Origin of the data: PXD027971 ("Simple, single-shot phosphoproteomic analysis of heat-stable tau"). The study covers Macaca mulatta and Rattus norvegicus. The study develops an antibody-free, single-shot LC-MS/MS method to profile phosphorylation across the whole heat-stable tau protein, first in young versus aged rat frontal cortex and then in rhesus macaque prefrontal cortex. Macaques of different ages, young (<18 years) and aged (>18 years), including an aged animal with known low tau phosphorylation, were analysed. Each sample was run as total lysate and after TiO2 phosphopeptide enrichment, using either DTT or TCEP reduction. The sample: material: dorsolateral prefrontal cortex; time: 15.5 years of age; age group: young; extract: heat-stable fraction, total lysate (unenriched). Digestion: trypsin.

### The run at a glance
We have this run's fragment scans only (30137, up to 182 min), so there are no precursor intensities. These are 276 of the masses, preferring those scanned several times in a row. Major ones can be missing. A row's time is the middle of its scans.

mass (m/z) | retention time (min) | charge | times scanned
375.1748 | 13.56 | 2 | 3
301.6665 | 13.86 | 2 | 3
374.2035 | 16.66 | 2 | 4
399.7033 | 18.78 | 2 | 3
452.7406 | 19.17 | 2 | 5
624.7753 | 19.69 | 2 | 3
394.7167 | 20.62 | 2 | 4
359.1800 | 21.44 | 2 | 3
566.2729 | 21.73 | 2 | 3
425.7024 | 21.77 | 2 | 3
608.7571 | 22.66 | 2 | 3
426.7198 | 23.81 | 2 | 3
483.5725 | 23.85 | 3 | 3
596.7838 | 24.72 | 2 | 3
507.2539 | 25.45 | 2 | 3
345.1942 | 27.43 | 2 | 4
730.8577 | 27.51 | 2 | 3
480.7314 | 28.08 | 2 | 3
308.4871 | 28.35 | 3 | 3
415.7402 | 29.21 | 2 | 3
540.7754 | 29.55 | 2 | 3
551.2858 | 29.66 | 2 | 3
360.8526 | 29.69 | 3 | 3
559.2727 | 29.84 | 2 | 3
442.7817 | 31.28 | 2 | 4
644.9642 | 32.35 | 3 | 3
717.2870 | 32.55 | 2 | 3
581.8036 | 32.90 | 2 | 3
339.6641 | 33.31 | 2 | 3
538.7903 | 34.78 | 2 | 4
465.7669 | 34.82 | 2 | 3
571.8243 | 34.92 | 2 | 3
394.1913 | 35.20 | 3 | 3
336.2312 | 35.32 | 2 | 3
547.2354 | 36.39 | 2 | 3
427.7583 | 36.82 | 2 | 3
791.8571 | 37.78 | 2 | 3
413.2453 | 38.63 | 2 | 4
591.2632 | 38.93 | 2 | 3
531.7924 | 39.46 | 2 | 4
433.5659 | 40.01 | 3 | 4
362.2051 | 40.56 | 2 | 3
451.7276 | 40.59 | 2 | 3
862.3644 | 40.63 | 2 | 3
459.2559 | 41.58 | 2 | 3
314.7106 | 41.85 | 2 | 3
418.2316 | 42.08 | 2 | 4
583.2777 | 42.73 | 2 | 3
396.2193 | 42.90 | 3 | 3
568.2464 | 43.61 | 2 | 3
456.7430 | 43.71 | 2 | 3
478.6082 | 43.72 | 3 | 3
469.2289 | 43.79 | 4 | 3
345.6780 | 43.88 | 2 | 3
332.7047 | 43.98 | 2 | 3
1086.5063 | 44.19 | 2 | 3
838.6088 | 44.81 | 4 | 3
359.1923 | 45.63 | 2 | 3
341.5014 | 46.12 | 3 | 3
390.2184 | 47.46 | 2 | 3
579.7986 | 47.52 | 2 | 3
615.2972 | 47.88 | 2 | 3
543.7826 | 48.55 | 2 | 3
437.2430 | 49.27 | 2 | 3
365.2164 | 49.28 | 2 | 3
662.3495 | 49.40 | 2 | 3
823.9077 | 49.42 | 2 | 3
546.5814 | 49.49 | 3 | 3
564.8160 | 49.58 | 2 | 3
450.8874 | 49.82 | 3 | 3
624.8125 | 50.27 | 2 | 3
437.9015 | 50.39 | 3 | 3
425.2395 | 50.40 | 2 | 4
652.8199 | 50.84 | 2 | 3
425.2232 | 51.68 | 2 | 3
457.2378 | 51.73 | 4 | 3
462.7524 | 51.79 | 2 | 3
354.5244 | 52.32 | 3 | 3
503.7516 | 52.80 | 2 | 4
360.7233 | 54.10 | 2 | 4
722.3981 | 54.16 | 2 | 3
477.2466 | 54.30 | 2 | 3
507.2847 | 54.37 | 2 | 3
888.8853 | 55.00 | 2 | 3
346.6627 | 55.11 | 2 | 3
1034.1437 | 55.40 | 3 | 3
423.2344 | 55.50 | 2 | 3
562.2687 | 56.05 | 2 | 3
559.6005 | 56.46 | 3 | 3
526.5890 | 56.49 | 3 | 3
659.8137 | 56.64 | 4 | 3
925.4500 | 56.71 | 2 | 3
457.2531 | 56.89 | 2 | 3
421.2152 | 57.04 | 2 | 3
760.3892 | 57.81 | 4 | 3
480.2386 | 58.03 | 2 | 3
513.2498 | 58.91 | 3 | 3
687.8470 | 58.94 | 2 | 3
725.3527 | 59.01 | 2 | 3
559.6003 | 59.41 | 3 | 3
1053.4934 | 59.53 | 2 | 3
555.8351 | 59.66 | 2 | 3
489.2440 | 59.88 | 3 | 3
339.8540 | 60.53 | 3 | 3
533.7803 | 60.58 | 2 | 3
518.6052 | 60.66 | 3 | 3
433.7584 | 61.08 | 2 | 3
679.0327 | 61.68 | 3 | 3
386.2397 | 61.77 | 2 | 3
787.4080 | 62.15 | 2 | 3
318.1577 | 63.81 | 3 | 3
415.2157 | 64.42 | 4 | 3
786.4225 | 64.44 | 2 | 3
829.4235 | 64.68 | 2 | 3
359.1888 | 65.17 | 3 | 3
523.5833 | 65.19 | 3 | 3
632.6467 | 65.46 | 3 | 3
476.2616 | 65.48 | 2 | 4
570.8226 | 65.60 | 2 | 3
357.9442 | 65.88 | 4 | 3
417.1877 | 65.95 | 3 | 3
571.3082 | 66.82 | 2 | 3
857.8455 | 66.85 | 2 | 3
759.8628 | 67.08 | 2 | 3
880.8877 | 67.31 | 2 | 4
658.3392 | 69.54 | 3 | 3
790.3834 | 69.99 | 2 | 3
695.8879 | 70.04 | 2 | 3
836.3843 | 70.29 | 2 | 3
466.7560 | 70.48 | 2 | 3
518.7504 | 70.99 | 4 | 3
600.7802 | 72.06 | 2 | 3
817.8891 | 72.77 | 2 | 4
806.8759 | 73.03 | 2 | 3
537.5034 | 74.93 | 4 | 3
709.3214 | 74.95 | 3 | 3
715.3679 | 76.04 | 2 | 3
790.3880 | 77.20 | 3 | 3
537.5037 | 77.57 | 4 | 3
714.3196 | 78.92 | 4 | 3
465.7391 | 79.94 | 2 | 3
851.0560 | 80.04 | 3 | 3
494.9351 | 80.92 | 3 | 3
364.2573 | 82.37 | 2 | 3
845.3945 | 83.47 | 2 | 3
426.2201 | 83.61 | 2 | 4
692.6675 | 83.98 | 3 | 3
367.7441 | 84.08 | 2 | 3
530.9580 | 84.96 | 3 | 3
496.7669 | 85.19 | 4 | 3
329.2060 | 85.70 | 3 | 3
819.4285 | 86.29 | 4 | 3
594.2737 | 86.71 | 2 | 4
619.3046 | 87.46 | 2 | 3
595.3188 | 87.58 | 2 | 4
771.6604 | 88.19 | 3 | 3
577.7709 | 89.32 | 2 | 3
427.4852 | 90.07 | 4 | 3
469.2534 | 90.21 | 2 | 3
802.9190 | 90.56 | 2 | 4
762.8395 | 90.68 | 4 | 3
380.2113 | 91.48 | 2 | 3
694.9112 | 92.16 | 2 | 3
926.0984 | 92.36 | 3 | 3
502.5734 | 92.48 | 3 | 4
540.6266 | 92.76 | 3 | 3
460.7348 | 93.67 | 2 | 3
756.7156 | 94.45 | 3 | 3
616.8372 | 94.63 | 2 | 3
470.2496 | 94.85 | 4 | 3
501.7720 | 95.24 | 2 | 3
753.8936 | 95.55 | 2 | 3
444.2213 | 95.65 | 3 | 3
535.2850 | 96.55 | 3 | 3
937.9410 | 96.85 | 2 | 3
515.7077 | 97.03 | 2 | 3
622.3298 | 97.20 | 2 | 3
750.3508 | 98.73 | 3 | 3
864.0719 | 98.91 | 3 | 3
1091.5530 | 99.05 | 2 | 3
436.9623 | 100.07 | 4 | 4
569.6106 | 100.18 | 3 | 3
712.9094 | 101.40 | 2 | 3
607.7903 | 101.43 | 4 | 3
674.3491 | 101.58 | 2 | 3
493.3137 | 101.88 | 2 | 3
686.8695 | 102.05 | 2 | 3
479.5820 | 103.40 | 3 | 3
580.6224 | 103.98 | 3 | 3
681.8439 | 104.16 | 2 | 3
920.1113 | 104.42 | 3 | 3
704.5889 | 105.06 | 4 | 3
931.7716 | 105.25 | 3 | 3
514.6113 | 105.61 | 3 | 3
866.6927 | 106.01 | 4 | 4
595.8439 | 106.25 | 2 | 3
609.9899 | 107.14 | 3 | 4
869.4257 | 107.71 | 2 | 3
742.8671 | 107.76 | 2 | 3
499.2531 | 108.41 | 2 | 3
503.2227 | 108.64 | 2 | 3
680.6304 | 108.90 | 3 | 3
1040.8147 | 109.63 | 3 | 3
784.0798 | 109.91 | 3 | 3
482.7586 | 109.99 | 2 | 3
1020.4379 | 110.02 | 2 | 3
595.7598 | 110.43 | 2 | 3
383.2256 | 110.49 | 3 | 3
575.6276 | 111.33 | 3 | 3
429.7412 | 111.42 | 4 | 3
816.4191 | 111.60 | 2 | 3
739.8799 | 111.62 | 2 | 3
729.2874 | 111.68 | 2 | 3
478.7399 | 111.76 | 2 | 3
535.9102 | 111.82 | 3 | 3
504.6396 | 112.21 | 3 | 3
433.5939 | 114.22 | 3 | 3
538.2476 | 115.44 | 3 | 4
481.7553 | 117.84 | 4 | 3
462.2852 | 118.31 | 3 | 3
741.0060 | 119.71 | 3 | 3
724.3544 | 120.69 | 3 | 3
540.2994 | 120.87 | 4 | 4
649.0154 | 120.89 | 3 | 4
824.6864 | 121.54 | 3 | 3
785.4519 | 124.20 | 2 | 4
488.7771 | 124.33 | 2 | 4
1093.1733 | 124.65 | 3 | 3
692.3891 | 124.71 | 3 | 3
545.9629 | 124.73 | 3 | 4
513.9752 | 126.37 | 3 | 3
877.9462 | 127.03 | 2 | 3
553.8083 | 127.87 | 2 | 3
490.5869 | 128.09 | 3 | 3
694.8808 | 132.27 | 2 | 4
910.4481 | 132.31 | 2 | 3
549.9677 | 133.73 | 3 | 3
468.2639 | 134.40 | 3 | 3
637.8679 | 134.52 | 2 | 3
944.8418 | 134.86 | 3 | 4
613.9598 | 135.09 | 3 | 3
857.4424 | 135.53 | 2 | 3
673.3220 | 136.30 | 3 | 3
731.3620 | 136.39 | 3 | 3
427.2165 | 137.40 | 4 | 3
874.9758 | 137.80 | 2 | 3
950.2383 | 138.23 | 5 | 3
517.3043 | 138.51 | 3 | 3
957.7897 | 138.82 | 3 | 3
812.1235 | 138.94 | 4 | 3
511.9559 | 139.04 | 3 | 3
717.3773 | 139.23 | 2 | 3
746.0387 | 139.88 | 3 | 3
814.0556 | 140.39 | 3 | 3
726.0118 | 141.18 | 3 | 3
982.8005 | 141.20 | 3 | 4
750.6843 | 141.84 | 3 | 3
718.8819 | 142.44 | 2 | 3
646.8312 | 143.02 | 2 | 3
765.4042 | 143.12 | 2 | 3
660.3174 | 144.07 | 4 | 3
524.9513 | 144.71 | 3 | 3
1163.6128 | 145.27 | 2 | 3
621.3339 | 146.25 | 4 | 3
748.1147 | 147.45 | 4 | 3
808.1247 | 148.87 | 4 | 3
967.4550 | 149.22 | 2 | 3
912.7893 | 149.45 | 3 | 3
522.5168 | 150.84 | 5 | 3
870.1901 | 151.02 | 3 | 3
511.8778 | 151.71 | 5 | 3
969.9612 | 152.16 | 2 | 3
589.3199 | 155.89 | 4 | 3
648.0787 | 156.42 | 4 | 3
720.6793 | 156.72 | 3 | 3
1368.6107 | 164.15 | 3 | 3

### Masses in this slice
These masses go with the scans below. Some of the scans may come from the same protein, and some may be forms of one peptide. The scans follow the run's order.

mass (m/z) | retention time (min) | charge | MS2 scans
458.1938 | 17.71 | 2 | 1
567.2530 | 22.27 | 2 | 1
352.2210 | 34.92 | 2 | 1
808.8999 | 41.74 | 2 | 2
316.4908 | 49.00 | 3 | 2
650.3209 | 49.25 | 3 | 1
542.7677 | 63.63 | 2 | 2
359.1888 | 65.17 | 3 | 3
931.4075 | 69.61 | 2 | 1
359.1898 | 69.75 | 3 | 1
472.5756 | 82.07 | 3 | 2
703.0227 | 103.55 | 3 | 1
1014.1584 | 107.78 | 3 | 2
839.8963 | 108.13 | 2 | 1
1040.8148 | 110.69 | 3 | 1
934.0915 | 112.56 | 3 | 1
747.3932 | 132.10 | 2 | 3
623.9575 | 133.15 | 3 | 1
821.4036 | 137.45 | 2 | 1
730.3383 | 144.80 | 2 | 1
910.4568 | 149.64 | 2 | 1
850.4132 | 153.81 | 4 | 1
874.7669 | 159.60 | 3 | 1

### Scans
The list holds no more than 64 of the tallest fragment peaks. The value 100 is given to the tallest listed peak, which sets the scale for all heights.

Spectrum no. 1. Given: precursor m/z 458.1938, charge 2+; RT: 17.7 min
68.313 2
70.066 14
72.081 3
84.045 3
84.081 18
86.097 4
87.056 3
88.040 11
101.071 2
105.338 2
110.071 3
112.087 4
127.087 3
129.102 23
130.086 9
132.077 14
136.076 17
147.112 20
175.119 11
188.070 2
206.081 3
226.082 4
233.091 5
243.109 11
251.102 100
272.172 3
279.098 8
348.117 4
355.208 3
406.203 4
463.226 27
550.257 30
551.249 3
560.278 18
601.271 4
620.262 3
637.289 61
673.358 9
Assignments: 175.119 -> y1; 406.203 -> y4; 463.226 -> y5; 550.257 -> y6; 637.289 -> y7; 279.098 -> b2; 620.262 -> y7-NH3; 348.117 -> b3-H2O; 88.040 -> a1; 251.102 -> a2; 112.087 -> Imm-R-NH3; 136.076 -> Imm-Y
Assignment: DYSSGGSSR (confidence 99%)
From: 182 kDa tankyrase-1-binding protein (EGK_06231, G7NDB3)

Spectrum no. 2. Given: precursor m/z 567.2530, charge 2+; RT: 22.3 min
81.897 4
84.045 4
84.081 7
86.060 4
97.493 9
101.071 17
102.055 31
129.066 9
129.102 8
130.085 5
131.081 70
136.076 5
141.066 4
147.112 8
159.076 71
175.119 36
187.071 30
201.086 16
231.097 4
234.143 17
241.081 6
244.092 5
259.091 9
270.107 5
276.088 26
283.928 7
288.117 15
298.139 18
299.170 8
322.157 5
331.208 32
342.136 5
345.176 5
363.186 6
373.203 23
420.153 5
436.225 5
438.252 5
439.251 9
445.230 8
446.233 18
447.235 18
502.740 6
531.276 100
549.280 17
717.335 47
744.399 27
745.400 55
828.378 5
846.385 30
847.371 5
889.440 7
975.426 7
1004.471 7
Assignments: 147.112 -> y1; 234.143 -> y2; 363.186 -> y3; 531.276 -> y5; 717.335 -> y7; 846.385 -> y8; 975.426 -> y9; 159.076 -> b2; 288.117 -> b3; 129.102 -> y1-H2O; 130.085 -> y1-NH3; 345.176 -> y3-H2O; 828.378 -> y8-H2O; 141.066 -> b2-H2O; 270.107 -> b3-H2O; 131.081 -> a2; 187.071 -> internal-EG; 201.086 -> internal-AE; 231.097 -> internal-EE-CO; 241.081 -> internal-EE-H2O; 259.091 -> internal-EE; 298.139 -> internal-EPA; 84.045 -> Imm-E-H2O; 84.081 -> Imm-K-NH3; 102.055 -> Imm-E
Assignment: SAEEGEPAESK (confidence 99%)
From: 182 kDa tankyrase-1-binding protein (EGK_06231, G7NDB3)

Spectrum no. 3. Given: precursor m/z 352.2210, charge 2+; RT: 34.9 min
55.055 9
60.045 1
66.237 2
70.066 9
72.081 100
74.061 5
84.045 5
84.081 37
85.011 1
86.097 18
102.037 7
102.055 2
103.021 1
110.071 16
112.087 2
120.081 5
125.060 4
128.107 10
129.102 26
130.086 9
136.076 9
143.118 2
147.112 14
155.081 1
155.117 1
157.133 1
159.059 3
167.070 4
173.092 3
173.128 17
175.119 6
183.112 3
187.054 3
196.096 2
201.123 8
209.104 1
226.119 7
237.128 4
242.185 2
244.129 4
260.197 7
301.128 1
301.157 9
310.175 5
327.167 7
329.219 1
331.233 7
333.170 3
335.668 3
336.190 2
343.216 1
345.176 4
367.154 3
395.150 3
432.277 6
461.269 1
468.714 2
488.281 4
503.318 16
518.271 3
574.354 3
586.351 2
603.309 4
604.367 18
Assignments: 147.112 -> y1; 260.197 -> y2; 331.233 -> y3; 432.277 -> y4; 503.318 -> y5; 604.367 -> y6; 201.123 -> b2; 129.102 -> y1-H2O; 130.086 -> y1-NH3; 242.185 -> y2-H2O; 586.351 -> y6-H2O; 183.112 -> b2-H2O; 173.128 -> a2; 343.216 -> parent-H2O++; 155.081 -> internal-TA-H2O; 173.092 -> internal-TA; 226.119 -> internal-ATA-H2O; 244.129 -> internal-ATA; 345.176 -> internal-TATA; 72.081 -> Imm-V; 74.061 -> Imm-T; 84.081 -> Imm-K-NH3; 86.097 -> Imm-L/I
Assignment: VTATALK (confidence 99%)
From: Pre-rRNA-processing protein TSR2 homolog (EGK_20534, G7NRI0)

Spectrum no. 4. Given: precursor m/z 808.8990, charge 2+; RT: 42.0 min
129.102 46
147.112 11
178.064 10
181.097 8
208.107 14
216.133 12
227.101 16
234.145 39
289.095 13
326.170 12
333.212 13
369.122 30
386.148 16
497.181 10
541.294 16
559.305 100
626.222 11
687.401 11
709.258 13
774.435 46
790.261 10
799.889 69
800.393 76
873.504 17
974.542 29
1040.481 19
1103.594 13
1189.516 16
Assignments: 147.112 -> y1; 234.145 -> y2; 333.212 -> y3; 559.305 -> y5; 687.401 -> y6; 774.435 -> y7; 873.504 -> y8; 974.542 -> y9; 1103.594 -> y10; 386.148 -> b3; 129.102 -> y1-H2O; 216.133 -> y2-H2O; 541.294 -> y5-H2O; 208.107 -> b2-H2O; 369.122 -> b3-NH3; 497.181 -> b4-NH3; 626.222 -> b5-NH3; 1040.481 -> b9-H2O; 799.889 -> parent-H2O++; 800.393 -> parent-NH3++; 227.101 -> internal-PE; 289.095 -> internal-C[Carbamidomethyl]Q; 326.170 -> internal-PEV
Assignment: QPC[Carbamidomethyl]QETVSKPEVSK (confidence 99%)
From: Proline rich transmembrane protein 2 (PRRT2, F6YBL7)

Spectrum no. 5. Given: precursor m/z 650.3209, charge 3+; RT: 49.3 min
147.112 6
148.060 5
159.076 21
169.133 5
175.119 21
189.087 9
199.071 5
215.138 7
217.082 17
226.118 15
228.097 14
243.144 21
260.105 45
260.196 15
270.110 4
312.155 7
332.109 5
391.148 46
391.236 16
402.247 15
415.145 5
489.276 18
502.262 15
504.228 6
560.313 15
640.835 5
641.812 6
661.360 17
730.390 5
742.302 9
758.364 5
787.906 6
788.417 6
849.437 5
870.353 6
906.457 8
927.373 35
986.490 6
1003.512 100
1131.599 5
Assignments: 175.119 -> y1; 402.247 -> y4; 489.276 -> y5; 560.313 -> y6; 661.360 -> y7; 849.437 -> y9; 906.457 -> y10; 1003.512 -> y11; 502.262 -> y11++; 1131.599 -> y12; 730.390 -> y15++; 787.906 -> y16++; 159.076 -> b2; 986.490 -> y11-NH3; 228.097 -> b3-H2O; 189.087 -> internal-ST; 199.071 -> internal-SE-H2O; 215.138 -> internal-TL; 217.082 -> internal-SE; 243.144 -> internal-NK; 332.109 -> internal-SED
Assignment: ASSEDTLNKPGSTTASGVAR (confidence 99%)
From: Sperm antigen with calponin homology and coiled-coil domains 1 (SPECC1, F6YFS0)

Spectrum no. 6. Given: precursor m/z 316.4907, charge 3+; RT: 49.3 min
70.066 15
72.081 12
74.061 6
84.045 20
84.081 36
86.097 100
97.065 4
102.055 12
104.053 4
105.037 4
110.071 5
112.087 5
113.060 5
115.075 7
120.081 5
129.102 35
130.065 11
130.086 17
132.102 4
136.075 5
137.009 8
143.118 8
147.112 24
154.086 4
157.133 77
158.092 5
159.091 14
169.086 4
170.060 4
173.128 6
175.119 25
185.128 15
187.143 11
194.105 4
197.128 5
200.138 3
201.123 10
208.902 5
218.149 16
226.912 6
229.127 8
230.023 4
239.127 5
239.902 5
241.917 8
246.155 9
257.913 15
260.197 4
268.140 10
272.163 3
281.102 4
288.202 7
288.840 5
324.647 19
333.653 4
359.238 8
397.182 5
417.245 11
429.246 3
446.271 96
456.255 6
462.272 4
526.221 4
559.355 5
Assignments: 147.112 -> y1; 74.061 -> y1++; 218.149 -> y2; 129.102 -> y1-H2O; 130.086 -> y1-NH3; 200.138 -> y2-H2O; 201.123 -> y2-NH3; 194.105 -> y3-NH3++; 268.140 -> b2-H2O; 397.182 -> b3-H2O; 526.221 -> b4-H2O; 102.055 -> a1; 84.045 -> Imm-E-H2O; 84.081 -> Imm-K-NH3; 112.087 -> Imm-R-NH3; 159.091 -> Imm-W
Assignment: EREEWAK (confidence 60%); else another sequence or form (confidence 40%)
From: Cytochrome b-c1 complex subunit 7 (Uqcrb, K3W4V0, Rattus norvegicus), if the peptide is right

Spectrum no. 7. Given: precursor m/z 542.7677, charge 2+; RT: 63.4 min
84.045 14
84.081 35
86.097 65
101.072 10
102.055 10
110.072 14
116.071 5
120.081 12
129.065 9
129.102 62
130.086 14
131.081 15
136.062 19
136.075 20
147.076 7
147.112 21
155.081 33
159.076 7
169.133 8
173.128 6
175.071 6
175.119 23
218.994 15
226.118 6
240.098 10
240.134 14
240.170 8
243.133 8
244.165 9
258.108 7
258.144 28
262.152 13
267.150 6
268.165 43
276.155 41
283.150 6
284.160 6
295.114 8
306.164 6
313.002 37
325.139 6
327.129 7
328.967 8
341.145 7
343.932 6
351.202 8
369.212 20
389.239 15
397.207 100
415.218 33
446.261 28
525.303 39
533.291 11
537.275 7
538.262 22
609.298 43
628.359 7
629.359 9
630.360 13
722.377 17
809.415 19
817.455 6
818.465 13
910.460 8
Assignments: 175.119 -> y1; 262.152 -> y2; 538.262 -> y4; 609.298 -> y5; 722.377 -> y6; 809.415 -> y7; 910.460 -> y8; 175.071 -> b2; 258.108 -> b3-H2O; 147.076 -> a2; 84.045 -> Imm-E-H2O; 86.097 -> Imm-L/I; 102.055 -> Imm-E; 120.081 -> Imm-F
Assignment: SSTSLAFESR (confidence 99%)
From: Sperm antigen with calponin homology and coiled-coil domains 1 (SPECC1, F6YFS0)

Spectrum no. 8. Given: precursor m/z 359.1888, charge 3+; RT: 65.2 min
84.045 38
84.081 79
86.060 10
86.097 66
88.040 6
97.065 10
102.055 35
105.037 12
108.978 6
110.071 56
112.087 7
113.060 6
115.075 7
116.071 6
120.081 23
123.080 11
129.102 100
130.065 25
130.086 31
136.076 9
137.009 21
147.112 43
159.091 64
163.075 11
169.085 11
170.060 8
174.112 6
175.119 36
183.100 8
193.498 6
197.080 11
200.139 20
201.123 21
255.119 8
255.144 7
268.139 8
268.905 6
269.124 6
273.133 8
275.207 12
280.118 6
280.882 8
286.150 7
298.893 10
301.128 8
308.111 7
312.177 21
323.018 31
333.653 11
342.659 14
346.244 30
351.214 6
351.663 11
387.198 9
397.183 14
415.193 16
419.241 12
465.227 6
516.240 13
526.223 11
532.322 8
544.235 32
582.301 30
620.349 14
Assignments: 147.112 -> y1; 275.207 -> y2; 346.244 -> y3; 532.322 -> y4; 286.150 -> b2; 415.193 -> b3; 544.235 -> b4; 465.227 -> b7++; 129.102 -> y1-H2O; 130.086 -> y1-NH3; 268.139 -> b2-H2O; 269.124 -> b2-NH3; 397.183 -> b3-H2O; 526.223 -> b4-H2O; 102.055 -> a1; 387.198 -> a3; 516.240 -> a4; 84.045 -> Imm-E-H2O; 84.081 -> Imm-K-NH3; 112.087 -> Imm-R-NH3; 159.091 -> Imm-W
Assignment: EREEWAKK (confidence 99%)
From: Cytochrome b-c1 complex subunit 7 (Uqcrb, K3W4V0, Rattus norvegicus)

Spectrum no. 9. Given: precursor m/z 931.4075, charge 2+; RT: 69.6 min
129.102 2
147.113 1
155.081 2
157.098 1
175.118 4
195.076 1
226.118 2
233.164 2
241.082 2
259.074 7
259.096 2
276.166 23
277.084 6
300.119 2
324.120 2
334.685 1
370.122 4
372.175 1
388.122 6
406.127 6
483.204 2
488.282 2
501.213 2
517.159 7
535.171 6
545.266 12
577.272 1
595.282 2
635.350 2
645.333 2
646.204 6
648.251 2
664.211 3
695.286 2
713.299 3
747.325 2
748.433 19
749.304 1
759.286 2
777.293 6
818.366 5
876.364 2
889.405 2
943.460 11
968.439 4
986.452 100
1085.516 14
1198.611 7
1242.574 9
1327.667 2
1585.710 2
Assignments: 175.118 -> y1; 276.166 -> y2; 545.266 -> y5; 818.366 -> y8; 889.405 -> y9; 986.452 -> y10; 1085.516 -> y11; 1198.611 -> y12; 1327.667 -> y13; 1585.710 -> y15; 277.084 -> b2; 406.127 -> b3; 535.171 -> b4; 664.211 -> b5; 777.293 -> b6; 876.364 -> b7; 968.439 -> y10-H2O; 259.074 -> b2-H2O; 388.122 -> b3-H2O; 517.159 -> b4-H2O; 646.204 -> b5-H2O; 713.299 -> b6-CH4SO; 759.286 -> b6-H2O; 749.304 -> a6; 155.081 -> internal-PG; 226.118 -> internal-PAG; 372.175 -> internal-EEL
Assignment: EM[Oxidation]EEELVPAGSEPGDTR (confidence 99%)
From: 182 kDa tankyrase-1-binding protein (EGK_06231, G7NDB3)

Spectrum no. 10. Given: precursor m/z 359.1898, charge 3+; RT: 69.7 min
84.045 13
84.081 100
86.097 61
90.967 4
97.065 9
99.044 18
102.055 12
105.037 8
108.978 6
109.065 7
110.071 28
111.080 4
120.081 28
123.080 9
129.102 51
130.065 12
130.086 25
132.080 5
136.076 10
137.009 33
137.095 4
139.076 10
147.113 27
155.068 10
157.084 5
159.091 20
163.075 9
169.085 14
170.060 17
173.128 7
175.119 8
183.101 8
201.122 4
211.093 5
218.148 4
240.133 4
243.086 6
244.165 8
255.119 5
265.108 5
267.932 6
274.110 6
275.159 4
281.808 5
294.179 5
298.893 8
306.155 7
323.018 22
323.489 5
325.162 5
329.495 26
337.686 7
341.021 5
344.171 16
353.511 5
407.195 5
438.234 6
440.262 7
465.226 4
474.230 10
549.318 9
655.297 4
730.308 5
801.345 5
Assignments: 147.113 -> y1; 218.148 -> y2; 474.230 -> y7++; 465.226 -> b7++; 129.102 -> y1-H2O; 130.086 -> y1-NH3; 201.122 -> y2-NH3; 240.133 -> b2-H2O; 655.297 -> b5-NH3; 353.511 -> parent-NH3+++; 84.045 -> Imm-E-H2O; 84.081 -> Imm-K-NH3; 102.055 -> Imm-E; 159.091 -> Imm-W
Assignment: KEREEWAK (confidence 55%); else another sequence or form (confidence 45%)
From: Cytochrome b-c1 complex subunit 7 (Uqcrb, K3W4V0, Rattus norvegicus), if the peptide is right

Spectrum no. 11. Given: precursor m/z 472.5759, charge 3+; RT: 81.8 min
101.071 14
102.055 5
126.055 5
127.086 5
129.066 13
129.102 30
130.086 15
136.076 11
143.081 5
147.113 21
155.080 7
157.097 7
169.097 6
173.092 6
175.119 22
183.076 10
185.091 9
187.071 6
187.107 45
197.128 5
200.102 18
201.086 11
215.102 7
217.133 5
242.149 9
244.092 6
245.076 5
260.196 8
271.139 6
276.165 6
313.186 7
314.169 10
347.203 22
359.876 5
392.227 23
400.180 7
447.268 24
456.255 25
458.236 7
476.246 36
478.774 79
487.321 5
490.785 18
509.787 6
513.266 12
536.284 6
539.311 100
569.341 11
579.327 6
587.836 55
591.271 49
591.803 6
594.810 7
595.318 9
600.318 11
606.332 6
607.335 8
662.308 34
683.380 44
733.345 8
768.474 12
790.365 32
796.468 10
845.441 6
Assignments: 175.119 -> y1; 276.165 -> y2; 347.203 -> y3; 476.246 -> y4; 591.271 -> y5; 662.308 -> y6; 733.345 -> y7; 790.365 -> y8; 200.102 -> b2; 271.139 -> b3; 400.180 -> b4; 513.266 -> b5; 458.236 -> y4-H2O; 183.076 -> b2-NH3; 242.149 -> internal-LGA; 313.186 -> internal-LGAA; 314.169 -> internal-AEL; 101.071 -> Imm-Q; 102.055 -> Imm-E
Assignment: AQAELLGAADEATR (confidence 99%)
From: ATP synthase F(1) complex subunit delta, mitochondrial (STK11, F7ERL9)

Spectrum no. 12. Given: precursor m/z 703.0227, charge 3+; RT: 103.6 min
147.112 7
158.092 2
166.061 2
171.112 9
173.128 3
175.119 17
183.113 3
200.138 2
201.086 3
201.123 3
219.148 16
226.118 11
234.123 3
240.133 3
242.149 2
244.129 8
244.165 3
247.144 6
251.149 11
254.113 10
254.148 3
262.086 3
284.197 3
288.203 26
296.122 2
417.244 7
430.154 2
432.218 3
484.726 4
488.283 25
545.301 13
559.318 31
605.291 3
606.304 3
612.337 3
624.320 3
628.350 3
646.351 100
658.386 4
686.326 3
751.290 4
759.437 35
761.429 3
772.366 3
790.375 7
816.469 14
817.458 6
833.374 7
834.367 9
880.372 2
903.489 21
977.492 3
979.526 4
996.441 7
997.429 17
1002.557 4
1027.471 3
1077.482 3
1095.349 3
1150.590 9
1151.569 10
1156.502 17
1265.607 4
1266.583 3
Assignments: -
Assignment: no reliable match

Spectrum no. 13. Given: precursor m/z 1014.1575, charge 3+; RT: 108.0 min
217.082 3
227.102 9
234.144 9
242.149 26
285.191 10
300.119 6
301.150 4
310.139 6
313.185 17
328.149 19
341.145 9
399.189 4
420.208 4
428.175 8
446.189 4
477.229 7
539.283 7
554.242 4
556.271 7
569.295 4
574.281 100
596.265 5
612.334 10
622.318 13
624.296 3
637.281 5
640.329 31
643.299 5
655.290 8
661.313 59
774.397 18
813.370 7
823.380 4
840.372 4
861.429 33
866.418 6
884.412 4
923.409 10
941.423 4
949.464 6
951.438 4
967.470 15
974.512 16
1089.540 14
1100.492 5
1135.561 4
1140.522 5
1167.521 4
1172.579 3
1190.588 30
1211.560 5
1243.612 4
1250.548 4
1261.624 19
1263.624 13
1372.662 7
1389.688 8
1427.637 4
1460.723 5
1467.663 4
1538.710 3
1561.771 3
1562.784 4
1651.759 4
Assignments: 234.144 -> y2; 420.208 -> y4; 477.229 -> y5; 574.281 -> y6; 661.313 -> y7; 774.397 -> y8; 861.429 -> y9; 974.512 -> y10; 1089.540 -> y11; 1190.588 -> y12; 1261.624 -> y13; 1389.688 -> y14; 1460.723 -> y15; 1561.771 -> y16; 242.149 -> b3; 313.185 -> b4; 539.283 -> b6; 640.329 -> b7; 866.418 -> b9; 967.470 -> b10; 1135.561 -> b12; 1263.624 -> b14; 556.271 -> y6-H2O; 643.299 -> y7-H2O; 1172.579 -> y12-H2O; 1243.612 -> y13-H2O; 1372.662 -> y14-NH3; 622.318 -> b7-H2O; 949.464 -> b10-H2O; 285.191 -> a4; 612.334 -> a7; 217.082 -> internal-SE; 227.102 -> internal-PE; 301.150 -> internal-TAQ; 310.139 -> internal-PET-H2O; 328.149 -> internal-PET; 341.145 -> internal-PGGE; 399.189 -> internal-APET; 428.175 -> internal-PGGES; 554.242 -> internal-PETPE; 655.290 -> internal-PETPET; 1562.784 -> y16 13C
Assignment: AGLAPETPETPAGASETAQATDLSLSPGGESK (confidence 99%)
From: Proline rich transmembrane protein 2 (PRRT2, F6YBL7)

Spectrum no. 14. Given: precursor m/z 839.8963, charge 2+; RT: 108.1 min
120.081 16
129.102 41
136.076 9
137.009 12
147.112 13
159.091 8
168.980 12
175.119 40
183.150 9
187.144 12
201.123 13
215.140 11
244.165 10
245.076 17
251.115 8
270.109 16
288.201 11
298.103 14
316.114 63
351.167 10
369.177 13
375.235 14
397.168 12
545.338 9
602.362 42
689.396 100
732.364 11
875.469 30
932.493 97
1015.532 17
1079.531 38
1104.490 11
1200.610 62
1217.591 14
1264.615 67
Assignments: 175.119 -> y1; 288.201 -> y2; 375.235 -> y3; 545.338 -> y5; 602.362 -> y6; 689.396 -> y7; 875.469 -> y8; 932.493 -> y9; 1079.531 -> y10; 1264.615 -> y12; 245.076 -> b2; 316.114 -> b3; 1015.532 -> y10-CH4SO; 1200.610 -> y12-CH4SO; 298.103 -> b3-H2O; 397.168 -> b4-H2O; 201.123 -> internal-LS; 159.091 -> Imm-W
Assignment: EDAVGQM[Oxidation]GWSGGLSLR (confidence 99%)
From: 182 kDa tankyrase-1-binding protein (EGK_06231, G7NDB3)

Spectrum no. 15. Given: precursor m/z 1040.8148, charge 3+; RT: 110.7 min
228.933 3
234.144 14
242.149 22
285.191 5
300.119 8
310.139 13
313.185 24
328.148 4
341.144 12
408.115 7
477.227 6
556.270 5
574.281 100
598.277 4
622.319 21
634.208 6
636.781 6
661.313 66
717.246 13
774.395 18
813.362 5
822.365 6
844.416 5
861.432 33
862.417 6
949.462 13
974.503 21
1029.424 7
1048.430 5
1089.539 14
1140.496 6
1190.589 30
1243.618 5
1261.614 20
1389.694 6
Compared with scan 13, this peptide measures about 79.97 Da heavier. The peaks in common include scan 13's y7, y8, y9, y10, y11, y12, y13 and y14.
Assignments: 234.144 -> y2; 477.227 -> y5; 574.281 -> y6; 661.313 -> y7; 774.395 -> y8; 861.432 -> y9; 974.503 -> y10; 1089.539 -> y11; 1190.589 -> y12; 1261.614 -> y13; 1389.694 -> y14; 242.149 -> b3; 313.185 -> b4; 556.270 -> y6-H2O; 844.416 -> y9-NH3; 1243.618 -> y13-H2O; 622.319 -> b7-H3PO4; 949.462 -> b10-H3PO4; 1029.424 -> b10-H2O; 285.191 -> a4; 310.139 -> internal-PET-H2O; 328.148 -> internal-PET; 341.144 -> internal-PGGE; 408.115 -> internal-PET[Phospho]; 634.208 -> internal-PET[Phospho]PE
Assignment: AGLAPET[Phospho]PETPAGASETAQATDLSLSPGGESK (confidence 60%); else AGLAPETPET[Phospho]PAGASETAQATDLSLSPGGESK (confidence 25%); else another sequence or form (confidence 15%)
From: Proline rich transmembrane protein 2 (PRRT2, F6YBL7)

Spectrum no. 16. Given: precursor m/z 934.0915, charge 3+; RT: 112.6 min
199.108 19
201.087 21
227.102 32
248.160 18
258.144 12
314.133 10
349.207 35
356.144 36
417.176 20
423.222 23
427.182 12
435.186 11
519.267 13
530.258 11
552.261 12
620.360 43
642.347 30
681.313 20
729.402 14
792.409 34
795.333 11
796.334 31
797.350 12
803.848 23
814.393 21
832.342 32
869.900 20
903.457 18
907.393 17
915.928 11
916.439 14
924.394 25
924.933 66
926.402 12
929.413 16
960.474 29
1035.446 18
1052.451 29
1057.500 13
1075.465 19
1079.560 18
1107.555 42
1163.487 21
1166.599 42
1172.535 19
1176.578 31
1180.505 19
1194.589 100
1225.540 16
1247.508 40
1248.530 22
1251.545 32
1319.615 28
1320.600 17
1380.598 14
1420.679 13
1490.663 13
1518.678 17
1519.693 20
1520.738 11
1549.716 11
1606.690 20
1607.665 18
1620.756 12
Assignments: 423.222 -> y3; 552.261 -> y4; 681.313 -> y5; 796.334 -> y6; 924.394 -> y7; 1052.451 -> y8; 1180.505 -> y9; 1251.545 -> y10; 1380.598 -> y11; 1606.690 -> y13; 803.848 -> y13++; 519.267 -> b5; 729.402 -> b7; 903.457 -> b9; 960.474 -> b10; 1107.555 -> b11; 1194.589 -> b12; 1420.679 -> b14; 1549.716 -> b15; 1620.756 -> b16; 258.144 -> y2-H2O; 1163.487 -> y9-NH3; 795.333 -> y13-NH3++; 1176.578 -> b12-H2O; 1079.560 -> a11; 1166.599 -> a12; 199.108 -> internal-PE-CO; 201.087 -> internal-EA; 227.102 -> internal-PE; 314.133 -> internal-SPE; 356.144 -> internal-PEE; 427.182 -> internal-PEEA
Assignment: GFGTRPLSSGFSPEEAQQQDEEFEK (confidence 99%)
From: 182 kDa tankyrase-1-binding protein (EGK_06231, G7NDB3)

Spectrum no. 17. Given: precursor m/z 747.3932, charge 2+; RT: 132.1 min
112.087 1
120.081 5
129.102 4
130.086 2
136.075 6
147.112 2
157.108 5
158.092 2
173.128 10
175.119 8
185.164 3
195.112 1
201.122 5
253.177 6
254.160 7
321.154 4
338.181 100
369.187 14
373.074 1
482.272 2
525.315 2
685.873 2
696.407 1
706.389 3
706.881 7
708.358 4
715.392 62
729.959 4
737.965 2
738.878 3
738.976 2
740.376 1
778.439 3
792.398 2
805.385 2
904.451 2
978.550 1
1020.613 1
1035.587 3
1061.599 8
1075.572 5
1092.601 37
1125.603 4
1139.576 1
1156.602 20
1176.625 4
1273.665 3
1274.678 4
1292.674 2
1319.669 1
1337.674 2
Assignments: 175.119 -> y1; 338.181 -> y2; 1125.603 -> y9; 1337.674 -> y11; 254.160 -> b2; 369.187 -> b3; 482.272 -> b4; 696.407 -> b6; 1156.602 -> b10; 1319.669 -> b11; 157.108 -> y1-H2O; 158.092 -> y1-NH3; 321.154 -> y2-NH3; 1061.599 -> y9-CH4SO; 1176.625 -> y10-CH4SO; 1092.601 -> b10-CH4SO; 1139.576 -> b10-NH3; 715.392 -> parent-CH4SO++; 738.878 -> parent-NH3++; 112.087 -> Imm-R-NH3; 136.075 -> Imm-Y
Assignment: RPDLLTM[Oxidation]VVDYR (confidence 99%)
From: Astrocytic phosphoprotein PEA-15 (Pea15, Q5U318, Rattus norvegicus)

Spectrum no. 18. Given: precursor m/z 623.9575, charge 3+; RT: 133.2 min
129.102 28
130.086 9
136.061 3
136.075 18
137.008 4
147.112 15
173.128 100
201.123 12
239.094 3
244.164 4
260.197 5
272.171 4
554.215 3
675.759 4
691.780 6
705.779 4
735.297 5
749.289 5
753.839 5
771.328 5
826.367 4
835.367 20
Assignments: 147.112 -> y1; 260.197 -> y2; 753.839 -> y12++; 835.367 -> y13++; 201.123 -> b2; 675.759 -> b11++; 749.289 -> b12++; 129.102 -> y1-H2O; 130.086 -> y1-NH3; 826.367 -> y13-H2O++; 173.128 -> a2; 136.075 -> Imm-Y
Assignment: SIYGEKFENDS[Phospho]FILK (confidence 85%); else SIY[Phospho]GEKFENDSFILK (confidence 5%)
From: Peptidyl-prolyl cis-trans isomerase (Ppial4g, M0RCZ9, Rattus norvegicus)

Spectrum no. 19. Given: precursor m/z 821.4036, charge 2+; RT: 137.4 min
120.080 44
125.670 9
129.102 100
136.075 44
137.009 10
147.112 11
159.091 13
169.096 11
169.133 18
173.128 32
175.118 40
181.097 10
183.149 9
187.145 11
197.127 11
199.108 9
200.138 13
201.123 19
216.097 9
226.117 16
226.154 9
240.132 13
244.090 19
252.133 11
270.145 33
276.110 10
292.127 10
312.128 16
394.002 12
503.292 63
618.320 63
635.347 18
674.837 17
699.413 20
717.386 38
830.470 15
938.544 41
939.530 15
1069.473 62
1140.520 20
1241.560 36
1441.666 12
Assignments: -
Assignment: no reliable match

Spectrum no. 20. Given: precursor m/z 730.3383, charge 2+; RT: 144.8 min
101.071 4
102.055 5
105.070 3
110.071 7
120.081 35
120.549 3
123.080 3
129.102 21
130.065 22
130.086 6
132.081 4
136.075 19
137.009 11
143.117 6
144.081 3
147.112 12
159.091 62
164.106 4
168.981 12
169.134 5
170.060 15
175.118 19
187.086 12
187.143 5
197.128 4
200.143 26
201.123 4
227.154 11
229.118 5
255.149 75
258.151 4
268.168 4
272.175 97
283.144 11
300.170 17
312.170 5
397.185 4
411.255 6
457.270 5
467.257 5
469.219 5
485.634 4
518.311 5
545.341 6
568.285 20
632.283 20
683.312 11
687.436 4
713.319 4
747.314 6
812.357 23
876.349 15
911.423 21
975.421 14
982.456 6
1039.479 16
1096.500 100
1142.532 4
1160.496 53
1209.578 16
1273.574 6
Assignments: 175.118 -> y1; 469.219 -> y3; 632.283 -> y4; 747.314 -> y5; 876.349 -> y6; 975.421 -> y7; 1160.496 -> y10; 1273.574 -> y11; 300.170 -> b2; 568.285 -> y4-CH4SO; 683.312 -> y5-CH4SO; 812.357 -> y6-CH4SO; 911.423 -> y7-CH4SO; 982.456 -> y8-CH4SO; 1039.479 -> y9-CH4SO; 1096.500 -> y10-CH4SO; 1209.578 -> y11-CH4SO; 272.175 -> a2; 102.055 -> Imm-E; 120.081 -> Imm-F; 136.075 -> Imm-Y; 159.091 -> Imm-W
Assignment: WLGGAVEDYFM[Oxidation]R (confidence 99%)
From: Pre-rRNA-processing protein TSR2 homolog (EGK_20534, G7NRI0)

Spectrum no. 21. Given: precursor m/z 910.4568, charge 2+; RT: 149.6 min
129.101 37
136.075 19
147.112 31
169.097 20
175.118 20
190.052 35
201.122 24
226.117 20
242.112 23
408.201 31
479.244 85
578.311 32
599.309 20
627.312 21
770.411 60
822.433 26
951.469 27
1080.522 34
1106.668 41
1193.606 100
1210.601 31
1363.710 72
Assignments: 147.112 -> y1; 408.201 -> y4; 479.244 -> y5; 578.311 -> y6; 822.433 -> y8; 951.469 -> y9; 1080.522 -> y10; 1193.606 -> y11; 1363.710 -> y13; 242.112 -> b3; 627.312 -> b7; 129.101 -> y1-H2O; 599.309 -> a7
Assignment: PSGSQGLLEEMLVASSSK (confidence 99%)
From: 182 kDa tankyrase-1-binding protein (EGK_06231, G7NDB3)

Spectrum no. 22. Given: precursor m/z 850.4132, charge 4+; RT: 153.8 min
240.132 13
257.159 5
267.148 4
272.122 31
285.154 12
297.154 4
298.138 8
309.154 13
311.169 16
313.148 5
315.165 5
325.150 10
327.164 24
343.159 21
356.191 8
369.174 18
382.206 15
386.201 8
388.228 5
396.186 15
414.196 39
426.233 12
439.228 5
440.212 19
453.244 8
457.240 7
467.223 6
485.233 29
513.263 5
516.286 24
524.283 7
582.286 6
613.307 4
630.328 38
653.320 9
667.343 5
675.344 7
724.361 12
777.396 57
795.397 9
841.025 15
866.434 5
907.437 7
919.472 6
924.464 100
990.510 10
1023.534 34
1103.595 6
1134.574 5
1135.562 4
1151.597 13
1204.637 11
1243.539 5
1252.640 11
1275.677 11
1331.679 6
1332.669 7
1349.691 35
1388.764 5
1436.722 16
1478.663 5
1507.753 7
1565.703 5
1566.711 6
Assignments: 388.228 -> y3; 516.286 -> y5; 630.328 -> y6; 777.396 -> y7; 924.464 -> y8; 1023.534 -> y9; 1151.597 -> y10; 1252.640 -> y11; 1349.691 -> y12; 675.344 -> y12++; 1436.722 -> y13; 1507.753 -> y14; 272.122 -> b3; 343.159 -> b4; 414.196 -> b5; 485.233 -> b6; 582.286 -> b7; 653.320 -> b8; 724.361 -> b9; 795.397 -> b10; 866.434 -> b11; 257.159 -> y2-NH3; 613.307 -> y6-NH3; 907.437 -> y8-NH3; 1331.679 -> y12-H2O; 1332.669 -> y12-NH3; 325.150 -> b4-H2O; 396.186 -> b5-H2O; 467.223 -> b6-H2O; 1478.663 -> b17-H2O; 315.165 -> a4; 386.201 -> a5; 457.240 -> a6; 240.132 -> internal-AAP; 285.154 -> internal-ANV; 297.154 -> internal-AAGP; 309.154 -> internal-PTQ-H2O; 311.169 -> internal-AAAP; 327.164 -> internal-PTQ; 382.206 -> internal-PAAAA; 426.233 -> internal-PTQV; 439.228 -> internal-PAAAAG
Assignment: AEAAAAPAAAAGPNQM[Oxidation]SFTFASPTQVFFNGANVR (confidence 80%); else AEAAAAPAAAAGP[Oxidation]NQMSFTFASPTQVFFNGANVR (confidence 20%)
From: ATP synthase F(1) complex subunit delta, mitochondrial (STK11, F7ERL9)

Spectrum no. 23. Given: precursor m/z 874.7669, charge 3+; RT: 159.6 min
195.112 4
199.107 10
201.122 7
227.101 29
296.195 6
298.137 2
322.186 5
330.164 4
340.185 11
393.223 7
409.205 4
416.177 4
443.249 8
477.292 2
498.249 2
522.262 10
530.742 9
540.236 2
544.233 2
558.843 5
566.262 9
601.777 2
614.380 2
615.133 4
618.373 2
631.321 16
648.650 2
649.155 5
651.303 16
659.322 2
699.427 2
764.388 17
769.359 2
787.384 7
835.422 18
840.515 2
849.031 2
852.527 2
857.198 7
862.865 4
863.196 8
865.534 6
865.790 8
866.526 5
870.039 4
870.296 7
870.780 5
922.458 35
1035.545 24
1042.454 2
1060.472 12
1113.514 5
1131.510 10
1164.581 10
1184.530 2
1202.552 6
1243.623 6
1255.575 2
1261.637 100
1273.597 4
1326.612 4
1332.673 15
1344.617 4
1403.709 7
Assignments: 1261.637 -> y13; 1332.673 -> y14; 1403.709 -> y15; 443.249 -> b4; 530.742 -> y11-NH3++; 1243.623 -> y13-H2O; 330.164 -> internal-IES
Assignment: LIESTSTMDGAIAAALLMFGDAGGGPR (confidence 55%); else another sequence or form (confidence 45%)
From: SWI/SNF-related matrix-associated actin-dependent regulator of chromatin subfamily A containing DEAD/H box 1 (EGK_15924, G7MTE7), if the peptide is right

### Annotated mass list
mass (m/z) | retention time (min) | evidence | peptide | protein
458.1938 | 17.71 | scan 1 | DYSSGGSSR | 182 kDa tankyrase-1-binding protein (G7NDB3)
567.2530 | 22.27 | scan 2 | SAEEGEPAESK | 182 kDa tankyrase-1-binding protein (G7NDB3)
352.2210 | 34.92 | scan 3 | VTATALK | Pre-rRNA-processing protein TSR2 homolog (G7NRI0)
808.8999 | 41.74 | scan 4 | QPC[Carbamidomethyl]QETVSKPEVSK | PRRT2
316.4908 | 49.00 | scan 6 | EREEWAK (uncertain) | Uqcrb, if the peptide is right
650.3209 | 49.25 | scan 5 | ASSEDTLNKPGSTTASGVAR | SPECC1
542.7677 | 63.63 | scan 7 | SSTSLAFESR | SPECC1
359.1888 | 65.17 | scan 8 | EREEWAKK | Uqcrb
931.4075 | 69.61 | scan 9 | EM[Oxidation]EEELVPAGSEPGDTR | 182 kDa tankyrase-1-binding protein (G7NDB3)
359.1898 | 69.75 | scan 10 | KEREEWAK (uncertain) | Uqcrb, if the peptide is right
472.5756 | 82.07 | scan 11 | AQAELLGAADEATR | STK11
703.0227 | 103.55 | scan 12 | unknown | -
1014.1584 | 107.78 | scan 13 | AGLAPETPETPAGASETAQATDLSLSPGGESK | PRRT2
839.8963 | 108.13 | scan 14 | EDAVGQM[Oxidation]GWSGGLSLR | 182 kDa tankyrase-1-binding protein (G7NDB3)
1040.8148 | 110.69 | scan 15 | AGLAPET[Phospho]PETPAGASETAQATDLSLSPGGESK (site uncertain) | PRRT2
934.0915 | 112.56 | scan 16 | GFGTRPLSSGFSPEEAQQQDEEFEK | 182 kDa tankyrase-1-binding protein (G7NDB3)
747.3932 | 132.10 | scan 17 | RPDLLTM[Oxidation]VVDYR | Pea15
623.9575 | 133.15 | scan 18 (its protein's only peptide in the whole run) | SIYGEKFENDS[Phospho]FILK (site uncertain) | Ppial4g (rests on one peptide)
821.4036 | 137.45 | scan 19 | unknown | -
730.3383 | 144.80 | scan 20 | WLGGAVEDYFM[Oxidation]R | Pre-rRNA-processing protein TSR2 homolog (G7NRI0)
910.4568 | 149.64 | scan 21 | PSGSQGLLEEMLVASSSK | 182 kDa tankyrase-1-binding protein (G7NDB3)
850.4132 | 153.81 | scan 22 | AEAAAAPAAAAGPNQM[Oxidation]SFTFASPTQVFFNGANVR (site uncertain) | STK11
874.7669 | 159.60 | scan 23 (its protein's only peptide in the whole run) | LIESTSTMDGAIAAALLMFGDAGGGPR (uncertain) | SWI/SNF-related matrix-associated actin-dependent regulator of chromatin subfamily A containing DEAD/H box 1 (G7MTE7), if the peptide is right (rests on one peptide)

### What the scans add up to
- Scans 1, 2, 9, 14, 16 and 21: 6 peptides of 182 kDa tankyrase-1-binding protein (EGK_06231, G7NDB3). These scans cover residues 19-35, 962-970, 978-1002, 1188-1203, 1451-1468 and 1668-1678 of its 1731 residues.
- Scans 3 and 20: 2 peptides of Pre-rRNA-processing protein TSR2 homolog (EGK_20534, G7NRI0). These scans cover residues 45-56 and 122-128 of its 191 residues.
- Scans 4, 13 and 15: 2 peptides of Proline rich transmembrane protein 2 (PRRT2, F6YBL7). These scans cover residues 65-96 and 103-116 of its 340 residues.
- Scans 5 and 7: 2 peptides of Sperm antigen with calponin homology and coiled-coil domains 1 (SPECC1, F6YFS0). These scans cover residues 37-46 and 53-72 of its 1068 residues.
- Scans 11 and 22: 2 peptides of ATP synthase F(1) complex subunit delta, mitochondrial (STK11, F7ERL9). These scans cover residues 23-56 and 137-150 of its 168 residues.